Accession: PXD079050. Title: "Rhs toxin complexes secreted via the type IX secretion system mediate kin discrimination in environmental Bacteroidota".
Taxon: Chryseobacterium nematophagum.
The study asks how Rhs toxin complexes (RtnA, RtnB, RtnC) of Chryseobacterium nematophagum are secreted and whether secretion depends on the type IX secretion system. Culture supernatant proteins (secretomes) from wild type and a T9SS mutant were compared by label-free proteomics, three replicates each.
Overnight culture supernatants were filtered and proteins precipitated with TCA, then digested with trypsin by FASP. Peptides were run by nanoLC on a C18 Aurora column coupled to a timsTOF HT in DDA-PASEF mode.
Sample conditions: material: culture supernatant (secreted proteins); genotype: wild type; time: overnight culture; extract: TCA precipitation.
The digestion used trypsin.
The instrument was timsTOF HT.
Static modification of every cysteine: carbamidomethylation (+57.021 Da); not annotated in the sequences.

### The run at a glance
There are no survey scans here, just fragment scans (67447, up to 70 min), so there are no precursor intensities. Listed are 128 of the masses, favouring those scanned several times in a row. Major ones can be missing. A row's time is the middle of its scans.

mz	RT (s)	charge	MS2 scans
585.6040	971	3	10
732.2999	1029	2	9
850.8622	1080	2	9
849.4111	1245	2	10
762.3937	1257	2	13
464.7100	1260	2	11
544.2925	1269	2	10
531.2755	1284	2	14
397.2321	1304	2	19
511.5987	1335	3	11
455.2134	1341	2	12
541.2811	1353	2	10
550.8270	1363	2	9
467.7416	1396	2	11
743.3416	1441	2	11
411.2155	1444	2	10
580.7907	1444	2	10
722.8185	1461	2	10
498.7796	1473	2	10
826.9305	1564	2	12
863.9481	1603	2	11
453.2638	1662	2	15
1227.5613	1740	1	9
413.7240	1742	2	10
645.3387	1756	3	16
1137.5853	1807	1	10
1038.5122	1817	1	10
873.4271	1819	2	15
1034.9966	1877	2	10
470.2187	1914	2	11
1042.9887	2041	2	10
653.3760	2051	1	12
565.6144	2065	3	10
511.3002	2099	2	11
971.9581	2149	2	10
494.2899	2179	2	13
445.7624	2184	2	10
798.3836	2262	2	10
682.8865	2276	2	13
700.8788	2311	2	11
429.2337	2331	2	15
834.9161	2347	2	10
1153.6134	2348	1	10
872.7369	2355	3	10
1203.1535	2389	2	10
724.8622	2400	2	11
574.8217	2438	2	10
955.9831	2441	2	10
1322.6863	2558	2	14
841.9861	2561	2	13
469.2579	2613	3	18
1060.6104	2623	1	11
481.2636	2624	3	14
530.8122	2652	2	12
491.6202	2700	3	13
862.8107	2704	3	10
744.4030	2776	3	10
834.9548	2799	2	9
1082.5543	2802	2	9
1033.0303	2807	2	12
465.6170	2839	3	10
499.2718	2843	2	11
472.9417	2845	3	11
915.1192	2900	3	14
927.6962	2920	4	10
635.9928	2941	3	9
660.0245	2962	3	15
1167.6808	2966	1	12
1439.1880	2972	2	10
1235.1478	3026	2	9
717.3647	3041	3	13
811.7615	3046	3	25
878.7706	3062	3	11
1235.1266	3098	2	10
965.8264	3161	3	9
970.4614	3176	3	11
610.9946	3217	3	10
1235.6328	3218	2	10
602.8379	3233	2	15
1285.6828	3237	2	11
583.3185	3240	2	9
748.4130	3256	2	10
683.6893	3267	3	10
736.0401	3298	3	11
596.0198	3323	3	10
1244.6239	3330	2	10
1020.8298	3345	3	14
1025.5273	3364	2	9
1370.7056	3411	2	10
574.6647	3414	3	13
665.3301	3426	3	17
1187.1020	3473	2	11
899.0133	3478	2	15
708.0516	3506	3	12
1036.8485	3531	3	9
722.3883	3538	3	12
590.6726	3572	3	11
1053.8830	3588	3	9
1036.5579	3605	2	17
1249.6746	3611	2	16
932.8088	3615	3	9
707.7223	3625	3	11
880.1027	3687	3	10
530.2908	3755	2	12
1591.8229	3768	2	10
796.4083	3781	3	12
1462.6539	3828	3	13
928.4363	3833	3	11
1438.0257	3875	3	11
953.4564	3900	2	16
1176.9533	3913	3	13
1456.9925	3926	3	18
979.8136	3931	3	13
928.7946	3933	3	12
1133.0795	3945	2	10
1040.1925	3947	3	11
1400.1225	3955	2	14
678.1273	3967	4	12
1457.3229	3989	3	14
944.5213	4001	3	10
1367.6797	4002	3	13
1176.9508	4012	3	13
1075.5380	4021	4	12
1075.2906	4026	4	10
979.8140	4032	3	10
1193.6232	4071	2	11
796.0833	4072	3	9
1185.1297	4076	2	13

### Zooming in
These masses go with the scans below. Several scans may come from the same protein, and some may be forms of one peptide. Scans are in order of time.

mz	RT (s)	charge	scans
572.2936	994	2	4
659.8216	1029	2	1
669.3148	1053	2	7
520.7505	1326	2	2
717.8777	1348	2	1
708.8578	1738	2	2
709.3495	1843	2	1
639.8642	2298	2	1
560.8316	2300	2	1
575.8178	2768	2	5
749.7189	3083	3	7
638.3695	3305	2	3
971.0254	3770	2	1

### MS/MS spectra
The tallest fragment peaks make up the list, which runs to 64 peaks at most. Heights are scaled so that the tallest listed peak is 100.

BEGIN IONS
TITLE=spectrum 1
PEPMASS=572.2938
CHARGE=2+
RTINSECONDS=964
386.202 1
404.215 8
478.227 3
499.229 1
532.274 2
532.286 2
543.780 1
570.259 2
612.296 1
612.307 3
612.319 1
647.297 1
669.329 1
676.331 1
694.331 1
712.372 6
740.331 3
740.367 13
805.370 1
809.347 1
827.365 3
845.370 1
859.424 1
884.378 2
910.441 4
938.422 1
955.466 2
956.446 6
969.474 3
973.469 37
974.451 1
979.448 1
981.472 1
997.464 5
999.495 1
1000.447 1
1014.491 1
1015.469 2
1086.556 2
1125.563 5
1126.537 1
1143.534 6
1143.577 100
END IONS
Interpretation: not identified

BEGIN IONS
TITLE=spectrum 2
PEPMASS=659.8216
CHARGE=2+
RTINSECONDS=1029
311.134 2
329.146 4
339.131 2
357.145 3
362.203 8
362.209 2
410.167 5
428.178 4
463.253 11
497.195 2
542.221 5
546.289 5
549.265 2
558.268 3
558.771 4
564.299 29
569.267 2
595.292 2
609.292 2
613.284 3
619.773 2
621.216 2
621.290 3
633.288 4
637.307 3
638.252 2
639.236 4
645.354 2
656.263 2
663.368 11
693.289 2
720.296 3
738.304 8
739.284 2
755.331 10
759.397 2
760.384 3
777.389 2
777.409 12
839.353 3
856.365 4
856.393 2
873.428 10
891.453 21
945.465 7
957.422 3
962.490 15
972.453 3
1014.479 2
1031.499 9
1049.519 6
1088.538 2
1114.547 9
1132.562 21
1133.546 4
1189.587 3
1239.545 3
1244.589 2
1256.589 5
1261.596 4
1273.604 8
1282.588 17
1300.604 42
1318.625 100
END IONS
Interpretation: GET[-18.0106]SANNVTTSQK
Conf.: likely, 75%
Other contenders: GETS[-18.0106]ANNVTTSQK, long shot, 15%
Too few site-determining ions to place the modification firmly.
Source protein: Porin family protein (D1632_11945, A0A3M7LAN6)
Fragment assignments (first sequence): 329.146 -> a4, 339.131 -> b4-H2O, 357.145 -> b4, 362.203 -> y3, 410.167 -> b5-H2O, 428.178 -> b5, 463.253 -> y4, 542.221 -> b6, 546.289 -> y5-H2O, 558.268 -> y11-NH3²⁺, 558.771 -> y11-NH3²⁺ iso1, 564.299 -> y5, 638.252 -> b7-H2O, 639.236 -> b7-NH3, 645.354 -> y6-H2O, 656.263 -> b7, 663.368 -> y6, 738.304 -> b8-NH3, 755.331 -> b8, 759.397 -> y7-H2O, 760.384 -> y7-NH3, 777.409 -> y7, 839.353 -> b9-NH3, 891.453 -> y8, 945.465 -> y9-NH3, 957.422 -> b10, 962.490 -> y9, 1049.519 -> y10, 1114.547 -> y11-H2O, 1132.562 -> y11, 1261.596 -> y12, 1318.625 -> p

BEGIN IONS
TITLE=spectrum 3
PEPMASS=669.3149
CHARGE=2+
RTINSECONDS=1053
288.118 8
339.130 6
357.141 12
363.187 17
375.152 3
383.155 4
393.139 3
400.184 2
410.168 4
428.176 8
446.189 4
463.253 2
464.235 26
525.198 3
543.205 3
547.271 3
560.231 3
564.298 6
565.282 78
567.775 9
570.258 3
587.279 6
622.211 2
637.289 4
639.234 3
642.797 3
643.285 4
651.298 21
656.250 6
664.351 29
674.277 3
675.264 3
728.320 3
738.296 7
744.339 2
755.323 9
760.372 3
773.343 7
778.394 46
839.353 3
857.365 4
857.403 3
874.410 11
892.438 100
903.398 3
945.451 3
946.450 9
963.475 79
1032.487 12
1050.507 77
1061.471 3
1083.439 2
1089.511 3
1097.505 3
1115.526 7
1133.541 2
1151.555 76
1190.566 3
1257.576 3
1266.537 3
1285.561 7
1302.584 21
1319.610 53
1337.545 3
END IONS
Interpretation: GETSANNVTTSQ[+0.9840]K
Conf.: near certain, 98%
Other contenders: none
Source protein: Porin family protein (D1632_11945, A0A3M7LAN6)
Fragment assignments: 288.118 -> b3, 357.141 -> b4-H2O, 363.187 -> y3, 375.152 -> b4, 428.176 -> b5-H2O, 446.189 -> b5, 464.235 -> y4, 543.205 -> b6-NH3, 547.271 -> y5-H2O, 560.231 -> b6, 565.282 -> y5, 664.351 -> y6, 674.277 -> b7, 773.343 -> b8, 778.394 -> y7, 857.365 -> b9-NH3, 892.438 -> y8, 946.450 -> y9-NH3, 963.475 -> y9, 1032.487 -> y10-H2O, 1050.507 -> y10, 1133.541 -> y11-H2O, 1151.555 -> y11

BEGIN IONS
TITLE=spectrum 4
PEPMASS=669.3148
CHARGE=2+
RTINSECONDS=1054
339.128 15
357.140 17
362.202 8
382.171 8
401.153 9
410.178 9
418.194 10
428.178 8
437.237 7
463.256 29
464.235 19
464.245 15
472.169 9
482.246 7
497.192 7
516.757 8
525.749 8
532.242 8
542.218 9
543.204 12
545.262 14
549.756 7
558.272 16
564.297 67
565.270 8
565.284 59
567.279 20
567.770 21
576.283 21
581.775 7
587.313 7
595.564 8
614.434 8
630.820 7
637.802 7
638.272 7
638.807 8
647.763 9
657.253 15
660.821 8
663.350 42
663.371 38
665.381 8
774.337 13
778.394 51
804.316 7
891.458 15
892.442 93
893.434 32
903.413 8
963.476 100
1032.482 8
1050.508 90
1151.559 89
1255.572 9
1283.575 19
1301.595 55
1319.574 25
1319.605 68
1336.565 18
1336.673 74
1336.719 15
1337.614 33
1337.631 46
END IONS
The same precursor as scan 3 and at about the same time. A modification may sit on another residue here, which would move the fragments between the two sites. Recurring here: that scan's y7, y8, y9, y10 and y11.
Interpretation: GETSANN[+0.9840]VTTSQK
Conf.: very likely, 95%
Other contenders: none
Source protein: Porin family protein (D1632_11945, A0A3M7LAN6)
Fragment assignments: 357.140 -> b4-H2O, 362.202 -> y3, 418.194 -> internal TTSQ, 428.178 -> b5-H2O, 463.256 -> y4, 482.246 -> y9²⁺, 516.757 -> y10-H2O²⁺, 525.749 -> y10²⁺, 542.218 -> b6-H2O, 543.204 -> b6-NH3, 564.297 -> y5, 567.279 -> y11-H2O²⁺, 567.770 -> y11-NH3²⁺, 576.283 -> y11²⁺, 657.253 -> b7-H2O, 663.371 -> y6, 774.337 -> b8, 778.394 -> y7, 892.442 -> y8, 963.476 -> y9, 1032.482 -> y10-H2O, 1050.508 -> y10, 1151.559 -> y11, 1337.631 -> p

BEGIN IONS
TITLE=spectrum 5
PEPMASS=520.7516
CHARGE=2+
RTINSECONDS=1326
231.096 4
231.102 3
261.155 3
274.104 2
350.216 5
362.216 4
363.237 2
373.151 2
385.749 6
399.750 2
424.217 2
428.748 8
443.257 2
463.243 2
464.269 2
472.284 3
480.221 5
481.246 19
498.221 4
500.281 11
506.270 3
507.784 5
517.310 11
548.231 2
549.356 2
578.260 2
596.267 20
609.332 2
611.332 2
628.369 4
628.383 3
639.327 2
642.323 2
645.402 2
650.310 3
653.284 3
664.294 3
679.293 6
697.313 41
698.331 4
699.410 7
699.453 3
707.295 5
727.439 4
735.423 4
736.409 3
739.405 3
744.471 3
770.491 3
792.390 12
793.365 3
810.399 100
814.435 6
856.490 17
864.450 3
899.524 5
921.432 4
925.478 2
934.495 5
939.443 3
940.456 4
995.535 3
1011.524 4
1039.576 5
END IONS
Interpretation: TELTDGYNK
Conf.: near certain, 99%
Other contenders: none
Source protein: Porin family protein (D1632_11945, A0A3M7LAN6)
Fragment assignments: 231.096 -> b2, 261.155 -> y2, 274.104 -> internal TDG, 424.217 -> y3, 481.246 -> y4, 578.260 -> y5-H2O, 596.267 -> y5, 679.293 -> y6-H2O, 697.313 -> y6, 792.390 -> y7-H2O, 793.365 -> y7-NH3, 810.399 -> y7, 921.432 -> y8-H2O, 939.443 -> y8

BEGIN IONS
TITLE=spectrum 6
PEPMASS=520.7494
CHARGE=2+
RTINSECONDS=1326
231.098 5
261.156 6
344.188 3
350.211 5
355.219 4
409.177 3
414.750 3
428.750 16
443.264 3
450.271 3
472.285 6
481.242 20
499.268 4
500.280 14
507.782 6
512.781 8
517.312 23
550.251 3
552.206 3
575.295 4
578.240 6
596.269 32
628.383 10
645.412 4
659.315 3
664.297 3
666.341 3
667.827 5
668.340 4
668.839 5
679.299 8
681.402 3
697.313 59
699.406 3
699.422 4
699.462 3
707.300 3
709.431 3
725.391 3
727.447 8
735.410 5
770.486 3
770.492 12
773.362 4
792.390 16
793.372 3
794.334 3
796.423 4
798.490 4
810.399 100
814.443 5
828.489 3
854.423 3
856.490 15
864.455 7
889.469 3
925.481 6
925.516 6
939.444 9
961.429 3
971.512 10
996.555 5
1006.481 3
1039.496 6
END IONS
The same precursor as scan 5 and at about the same time. The peaks in common include scan 5's b2, y2, y4, y5, y6, y7 and y8.
Interpretation: TELTDGYNK
Conf.: near certain, 99%
Other contenders: none
Source protein: Porin family protein (D1632_11945, A0A3M7LAN6)
Fragment assignments: 231.098 -> b2, 261.156 -> y2, 481.242 -> y4, 596.269 -> y5, 679.299 -> y6-H2O, 697.313 -> y6, 792.390 -> y7-H2O, 793.372 -> y7-NH3, 810.399 -> y7, 939.444 -> y8

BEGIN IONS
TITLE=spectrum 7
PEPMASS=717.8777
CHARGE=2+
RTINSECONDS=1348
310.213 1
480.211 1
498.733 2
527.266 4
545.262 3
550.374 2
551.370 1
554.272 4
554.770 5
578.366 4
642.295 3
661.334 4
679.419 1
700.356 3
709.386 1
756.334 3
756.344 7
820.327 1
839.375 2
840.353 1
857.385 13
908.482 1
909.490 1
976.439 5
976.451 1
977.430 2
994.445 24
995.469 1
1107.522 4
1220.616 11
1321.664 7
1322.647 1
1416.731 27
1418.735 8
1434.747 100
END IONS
Interpretation: LTILHTNDQHSR
Conf.: near certain, 99%
Other contenders: none
Source protein: Bifunctional metallophosphatase/5'-nucleotidase (D1631_15695, A0A3M7TJS2)
Fragment assignments: 310.213 -> b3-H2O, 527.266 -> y4, 545.262 -> y9-H2O²⁺, 550.374 -> a5, 554.272 -> y9²⁺, 554.770 -> y9²⁺ iso1, 578.366 -> b5, 642.295 -> y5, 661.334 -> y11²⁺, 679.419 -> b6, 756.334 -> y6, 839.375 -> y7-H2O, 840.353 -> y7-NH3, 857.385 -> y7, 908.482 -> b8, 909.490 -> b8 iso1, 976.439 -> y8-H2O, 977.430 -> y8-NH3, 994.445 -> y8, 1107.522 -> y9, 1220.616 -> y10, 1321.664 -> y11, 1434.747 -> p

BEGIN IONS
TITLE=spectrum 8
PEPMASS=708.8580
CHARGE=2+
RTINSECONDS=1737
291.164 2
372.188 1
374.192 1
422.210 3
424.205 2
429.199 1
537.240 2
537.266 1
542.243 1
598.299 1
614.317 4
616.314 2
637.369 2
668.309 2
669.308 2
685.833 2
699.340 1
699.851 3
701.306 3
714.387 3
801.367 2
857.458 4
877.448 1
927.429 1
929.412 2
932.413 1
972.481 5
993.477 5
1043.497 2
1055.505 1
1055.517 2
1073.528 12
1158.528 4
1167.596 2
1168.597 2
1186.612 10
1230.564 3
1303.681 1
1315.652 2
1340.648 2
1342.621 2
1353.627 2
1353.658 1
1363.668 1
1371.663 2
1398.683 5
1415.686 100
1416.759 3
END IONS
Compared with scan 5, the neutral mass is about 376.21 Da heavier. Shifted by that mass: scan 5's y2 to 637.369 (y5 here), y4 to 857.458 (y7 here), y5 to 972.481 (y8 here), y6 to 1073.528 (y9 here), y7 to 1186.612 (y10 here).
Interpretation: TELTDGYNKFTK
Conf.: near certain, 99%
Other contenders: none
Source protein: Porin family protein (D1632_11945, A0A3M7LAN6)
Fragment assignments: 537.266 -> y9²⁺, 542.243 -> b5-H2O, 637.369 -> y5, 699.851 -> p-H2O²⁺, 857.458 -> y7, 972.481 -> y8, 1055.517 -> y9-H2O, 1073.528 -> y9, 1168.597 -> y10-H2O, 1186.612 -> y10, 1315.652 -> y11

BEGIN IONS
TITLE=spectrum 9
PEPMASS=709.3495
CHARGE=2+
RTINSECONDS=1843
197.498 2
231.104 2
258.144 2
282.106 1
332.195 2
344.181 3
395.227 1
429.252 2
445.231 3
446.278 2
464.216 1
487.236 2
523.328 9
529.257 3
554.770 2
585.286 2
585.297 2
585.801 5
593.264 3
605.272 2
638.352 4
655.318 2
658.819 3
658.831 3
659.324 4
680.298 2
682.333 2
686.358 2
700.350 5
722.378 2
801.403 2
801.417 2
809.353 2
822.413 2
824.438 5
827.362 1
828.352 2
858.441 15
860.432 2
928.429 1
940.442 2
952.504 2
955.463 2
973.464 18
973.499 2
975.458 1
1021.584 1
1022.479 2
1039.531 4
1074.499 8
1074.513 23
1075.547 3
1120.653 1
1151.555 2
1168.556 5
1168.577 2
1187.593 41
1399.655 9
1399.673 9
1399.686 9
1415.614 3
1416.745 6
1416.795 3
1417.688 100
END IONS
Relative to scan 8, the neutral mass is about 0.98 Da heavier. Shifted by that mass: that scan's y5 to 638.352, y7 to 858.441, y8 to 973.464, y9 to 1074.513, y10 to 1187.593.
Interpretation: TELTDGYN[+0.9840]KFTK
Conf.: near certain, 98%
Other contenders: none
Source protein: Porin family protein (D1632_11945, A0A3M7LAN6)
Fragment assignments: 344.181 -> b3, 395.227 -> y3, 445.231 -> b4, 464.216 -> internal GYN[+0.9840]K, 487.236 -> y8²⁺, 523.328 -> y4, 585.297 -> y10-H2O²⁺, 638.352 -> y5, 658.819 -> y11²⁺, 659.324 -> y11²⁺ iso1, 700.350 -> p-H2O²⁺, 801.417 -> y6, 858.441 -> y7, 955.463 -> y8-H2O, 973.464 -> y8, 1074.513 -> y9, 1187.593 -> y10, 1417.688 -> p

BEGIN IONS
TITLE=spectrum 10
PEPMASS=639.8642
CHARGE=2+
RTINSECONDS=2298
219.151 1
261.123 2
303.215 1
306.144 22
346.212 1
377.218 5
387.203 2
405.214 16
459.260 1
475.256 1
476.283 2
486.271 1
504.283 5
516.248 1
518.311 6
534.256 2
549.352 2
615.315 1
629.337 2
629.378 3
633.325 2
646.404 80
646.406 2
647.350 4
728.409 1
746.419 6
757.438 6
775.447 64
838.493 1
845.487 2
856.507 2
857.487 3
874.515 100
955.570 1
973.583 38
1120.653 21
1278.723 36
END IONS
Interpretation: SAFVVEPFVRK
Conf.: near certain, 99%
Other contenders: none
Source protein: Porin family protein (D1632_11945, A0A3M7LAN6)
Fragment assignments: 303.215 -> y2, 306.144 -> b3, 346.212 -> internal FVV, 377.218 -> a4, 387.203 -> b4-H2O, 405.214 -> b4, 475.256 -> internal FVVE, 486.271 -> b5-H2O, 504.283 -> b5, 549.352 -> y4, 615.315 -> b6-H2O, 629.378 -> y5-NH3, 633.325 -> b6, 646.404 -> y5, 757.438 -> y6-H2O, 775.447 -> y6, 856.507 -> y7-H2O, 857.487 -> y7-NH3, 874.515 -> y7, 955.570 -> y8-H2O, 973.583 -> y8, 1120.653 -> y9, 1278.723 -> p

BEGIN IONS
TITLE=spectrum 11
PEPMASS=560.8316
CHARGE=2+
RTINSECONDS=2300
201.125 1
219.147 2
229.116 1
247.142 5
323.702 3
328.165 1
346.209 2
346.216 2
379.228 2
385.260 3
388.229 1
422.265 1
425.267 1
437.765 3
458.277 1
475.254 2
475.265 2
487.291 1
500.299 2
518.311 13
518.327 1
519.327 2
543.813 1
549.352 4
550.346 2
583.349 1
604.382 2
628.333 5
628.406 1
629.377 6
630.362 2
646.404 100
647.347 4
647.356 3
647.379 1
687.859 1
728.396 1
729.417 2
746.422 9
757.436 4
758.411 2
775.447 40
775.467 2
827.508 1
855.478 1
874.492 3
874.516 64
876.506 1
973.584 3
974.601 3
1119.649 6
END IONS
Relative to scan 10, this peptide measures about 158.07 Da lighter. The peaks in common include that scan's y4, y5, y6, y7 and y8. Shifted by that mass: that scan's b4 to 247.142 (b2 here), b5 to 346.209 (b3 here), b6 to 475.254 (b4 here).
Interpretation: FVVEPFVRK
Conf.: near certain, 99%
Other contenders: none
Source protein: Porin family protein (D1632_11945, A0A3M7LAN6)
Fragment assignments: 219.147 -> a2, 247.142 -> b2, 323.702 -> y5²⁺, 346.209 -> b3, 379.228 -> y6-H2O²⁺, 385.260 -> y3-NH3, 388.229 -> y6²⁺, 437.765 -> y7²⁺, 475.254 -> b4, 487.291 -> y8²⁺, 500.299 -> internal PFVR, 549.352 -> y4, 629.377 -> y5-NH3, 646.404 -> y5, 757.436 -> y6-H2O, 758.411 -> y6-NH3, 775.447 -> y6, 874.516 -> y7, 973.584 -> y8

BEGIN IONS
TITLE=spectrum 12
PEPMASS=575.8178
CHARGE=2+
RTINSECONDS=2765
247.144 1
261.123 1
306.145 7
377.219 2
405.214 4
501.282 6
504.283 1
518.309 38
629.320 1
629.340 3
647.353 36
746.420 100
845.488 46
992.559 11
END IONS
Compared with scan 10, the neutral mass is about 128.09 Da lighter. Recurring here: that scan's b3, b4 and b5. Shifted by that mass: scan 10's y5 to 518.309 (y4 here), y6 to 647.353 (y5 here), y7 to 746.420 (y6 here), y8 to 845.488 (y7 here), y9 to 992.559 (y8 here).
Interpretation: SAFVVEPFVR
Conf.: near certain, 99%
Other contenders: none
Source protein: Porin family protein (D1632_11945, A0A3M7LAN6)
Fragment assignments: 247.144 -> internal FV, 306.145 -> b3, 377.219 -> a4, 405.214 -> b4, 501.282 -> y4-NH3, 504.283 -> b5, 518.309 -> y4, 629.340 -> y5-H2O, 647.353 -> y5, 746.420 -> y6, 845.488 -> y7, 992.559 -> y8

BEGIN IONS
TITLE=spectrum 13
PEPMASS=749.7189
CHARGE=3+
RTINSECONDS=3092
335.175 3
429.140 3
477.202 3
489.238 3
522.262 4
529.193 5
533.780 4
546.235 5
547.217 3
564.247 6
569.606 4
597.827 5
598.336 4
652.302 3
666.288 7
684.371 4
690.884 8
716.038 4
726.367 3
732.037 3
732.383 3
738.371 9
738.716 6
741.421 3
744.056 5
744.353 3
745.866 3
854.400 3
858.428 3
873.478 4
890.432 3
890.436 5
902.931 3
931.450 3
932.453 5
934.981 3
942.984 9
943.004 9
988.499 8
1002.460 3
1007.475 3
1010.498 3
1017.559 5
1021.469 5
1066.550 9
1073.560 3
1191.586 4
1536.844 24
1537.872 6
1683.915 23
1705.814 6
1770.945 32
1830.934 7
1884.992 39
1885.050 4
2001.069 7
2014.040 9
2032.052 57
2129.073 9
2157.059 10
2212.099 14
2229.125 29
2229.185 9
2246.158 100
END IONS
Interpretation: TNFNSFGVSVKPGLDYFLNK
Conf.: near certain, 99%
Other contenders: none
Source protein: Porin family protein (D1632_11945, A0A3M7LAN6)
Fragment assignments: 335.175 -> a3, 477.202 -> b4, 533.780 -> y9²⁺, 546.235 -> b5-H2O, 547.217 -> b5-NH3, 564.247 -> b5, 597.827 -> y10²⁺, 684.371 -> y5, 690.884 -> y12²⁺, 716.038 -> y19³⁺, 744.056 -> p-NH3³⁺, 943.004 -> y17²⁺, 1066.550 -> y9, 1073.560 -> y19²⁺, 1536.844 -> y14, 1683.915 -> y15, 1770.945 -> y16, 1884.992 -> y17, 2014.040 -> y18-H2O, 2032.052 -> y18, 2129.073 -> y19-NH3

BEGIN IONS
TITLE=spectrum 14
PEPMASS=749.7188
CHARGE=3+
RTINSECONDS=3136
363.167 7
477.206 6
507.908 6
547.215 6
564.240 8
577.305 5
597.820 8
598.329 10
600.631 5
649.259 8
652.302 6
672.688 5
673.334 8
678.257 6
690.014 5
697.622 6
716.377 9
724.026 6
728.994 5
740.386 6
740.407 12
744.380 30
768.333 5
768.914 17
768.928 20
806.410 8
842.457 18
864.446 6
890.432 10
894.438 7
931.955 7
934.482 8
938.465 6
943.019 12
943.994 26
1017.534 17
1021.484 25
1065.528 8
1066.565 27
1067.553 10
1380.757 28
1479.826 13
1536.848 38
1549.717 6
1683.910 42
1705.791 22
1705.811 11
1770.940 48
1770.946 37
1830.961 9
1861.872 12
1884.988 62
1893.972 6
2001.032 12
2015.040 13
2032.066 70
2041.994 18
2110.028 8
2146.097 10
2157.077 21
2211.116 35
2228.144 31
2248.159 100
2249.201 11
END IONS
The same precursor as scan 13. The peaks in common include scan 13's b5, y9, y10²⁺, y14, y15, y16, y17 and y18.
Interpretation: TNFNSFGVSVKPGLDYFLNK
Conf.: near certain, 99%
Other contenders: none
Source protein: Porin family protein (D1632_11945, A0A3M7LAN6)
Fragment assignments: 363.167 -> b3, 477.206 -> b4, 547.215 -> b5-NH3, 564.240 -> b5, 597.820 -> y10²⁺, 716.377 -> b14-NH3²⁺, 740.407 -> y13²⁺, 768.333 -> b7, 768.928 -> y14²⁺, 842.457 -> y15²⁺, 934.482 -> y17-NH3²⁺, 1066.565 -> y9, 1380.757 -> y12, 1479.826 -> y13, 1536.848 -> y14, 1683.910 -> y15, 1770.940 -> y16, 1884.988 -> y17, 2015.040 -> y18-NH3, 2032.066 -> y18, 2146.097 -> y19

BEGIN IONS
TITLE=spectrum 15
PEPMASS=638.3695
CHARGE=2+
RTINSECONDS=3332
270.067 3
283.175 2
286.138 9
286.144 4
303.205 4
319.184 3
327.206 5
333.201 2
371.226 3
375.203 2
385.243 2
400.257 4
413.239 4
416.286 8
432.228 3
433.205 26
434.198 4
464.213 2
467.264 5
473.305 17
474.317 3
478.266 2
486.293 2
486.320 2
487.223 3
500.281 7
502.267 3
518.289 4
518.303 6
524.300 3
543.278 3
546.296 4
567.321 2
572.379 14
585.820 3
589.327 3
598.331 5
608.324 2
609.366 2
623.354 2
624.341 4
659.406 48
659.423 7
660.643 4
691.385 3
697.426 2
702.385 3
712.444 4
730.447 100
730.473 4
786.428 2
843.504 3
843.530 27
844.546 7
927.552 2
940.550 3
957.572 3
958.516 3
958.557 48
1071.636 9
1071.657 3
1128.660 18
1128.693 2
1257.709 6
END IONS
Interpretation: FGLN[+0.9840]LASVGLGVK
Conf.: near certain, 99%
Other contenders: none
Source protein: Porin family protein (D1632_11945, A0A3M7LAN6)
Fragment assignments: 286.138 -> internal GLN[+0.9840], 303.205 -> y3, 371.226 -> internal LASV, 413.239 -> internal LN[+0.9840]LA, 416.286 -> y4, 433.205 -> b4, 473.305 -> y5, 546.296 -> b5, 572.379 -> y6, 659.406 -> y7, 712.444 -> y8-H2O, 730.447 -> y8, 843.530 -> y9, 940.550 -> y10-H2O, 958.557 -> y10, 1071.636 -> y11, 1128.660 -> y12

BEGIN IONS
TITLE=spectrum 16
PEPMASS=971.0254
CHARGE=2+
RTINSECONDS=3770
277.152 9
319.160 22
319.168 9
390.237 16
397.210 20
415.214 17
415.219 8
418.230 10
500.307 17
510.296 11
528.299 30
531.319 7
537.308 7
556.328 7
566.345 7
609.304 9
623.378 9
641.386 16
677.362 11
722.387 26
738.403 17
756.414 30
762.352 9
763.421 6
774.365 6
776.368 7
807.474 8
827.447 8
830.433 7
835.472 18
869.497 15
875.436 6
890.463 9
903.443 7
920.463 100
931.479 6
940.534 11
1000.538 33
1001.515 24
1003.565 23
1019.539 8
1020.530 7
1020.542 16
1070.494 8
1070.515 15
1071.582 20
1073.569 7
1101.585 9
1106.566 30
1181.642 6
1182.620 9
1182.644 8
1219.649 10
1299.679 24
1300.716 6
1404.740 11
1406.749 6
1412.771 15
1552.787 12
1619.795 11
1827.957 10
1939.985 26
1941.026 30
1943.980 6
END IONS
Interpretation: LYIFGQLSVPMQFGNVK
Conf.: near certain, 99%
Other contenders: none
Source protein: Porin family protein (D1632_11945, A0A3M7LAN6)
Fragment assignments: 277.152 -> b2, 390.237 -> b3, 537.308 -> b4, 722.387 -> b6, 807.474 -> a7, 835.472 -> b7, 903.443 -> y8-NH3, 920.463 -> y8, 1003.565 -> b9-H2O, 1019.539 -> y9, 1101.585 -> b10-NH3, 1106.566 -> y10, 1219.649 -> y11, 1404.740 -> y13, 1827.957 -> y16, 1941.026 -> p

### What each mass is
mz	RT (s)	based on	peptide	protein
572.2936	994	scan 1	not assigned	-
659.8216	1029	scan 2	GET[-18.0106]SANNVTTSQK (site uncertain)	Porin family protein (A0A3M7LAN6)
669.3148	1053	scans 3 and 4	GETSANNVTTSQ[+0.9840]K	Porin family protein (A0A3M7LAN6)
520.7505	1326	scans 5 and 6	TELTDGYNK	Porin family protein (A0A3M7LAN6)
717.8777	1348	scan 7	LTILHTNDQHSR	Bifunctional metallophosphatase/5'-nucleotidase (A0A3M7TJS2)
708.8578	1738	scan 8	TELTDGYNKFTK	Porin family protein (A0A3M7LAN6)
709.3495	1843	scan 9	TELTDGYN[+0.9840]KFTK	Porin family protein (A0A3M7LAN6)
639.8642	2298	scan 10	SAFVVEPFVRK	Porin family protein (A0A3M7LAN6)
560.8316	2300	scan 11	FVVEPFVRK	Porin family protein (A0A3M7LAN6)
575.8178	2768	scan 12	SAFVVEPFVR	Porin family protein (A0A3M7LAN6)
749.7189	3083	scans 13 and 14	TNFNSFGVSVKPGLDYFLNK	Porin family protein (A0A3M7LAN6)
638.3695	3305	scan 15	FGLN[+0.9840]LASVGLGVK	Porin family protein (A0A3M7LAN6)
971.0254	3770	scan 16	LYIFGQLSVPMQFGNVK	Porin family protein (A0A3M7LAN6)

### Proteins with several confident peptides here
- Scans 2, 3, 4, 5, 6, 8, 9, 10, 11, 12, 13, 14, 15 and 16: 9 peptides of Porin family protein (D1632_11945, A0A3M7LAN6). These scans cover residues 77-99, 107-156 and 185-197 of its 202 residues.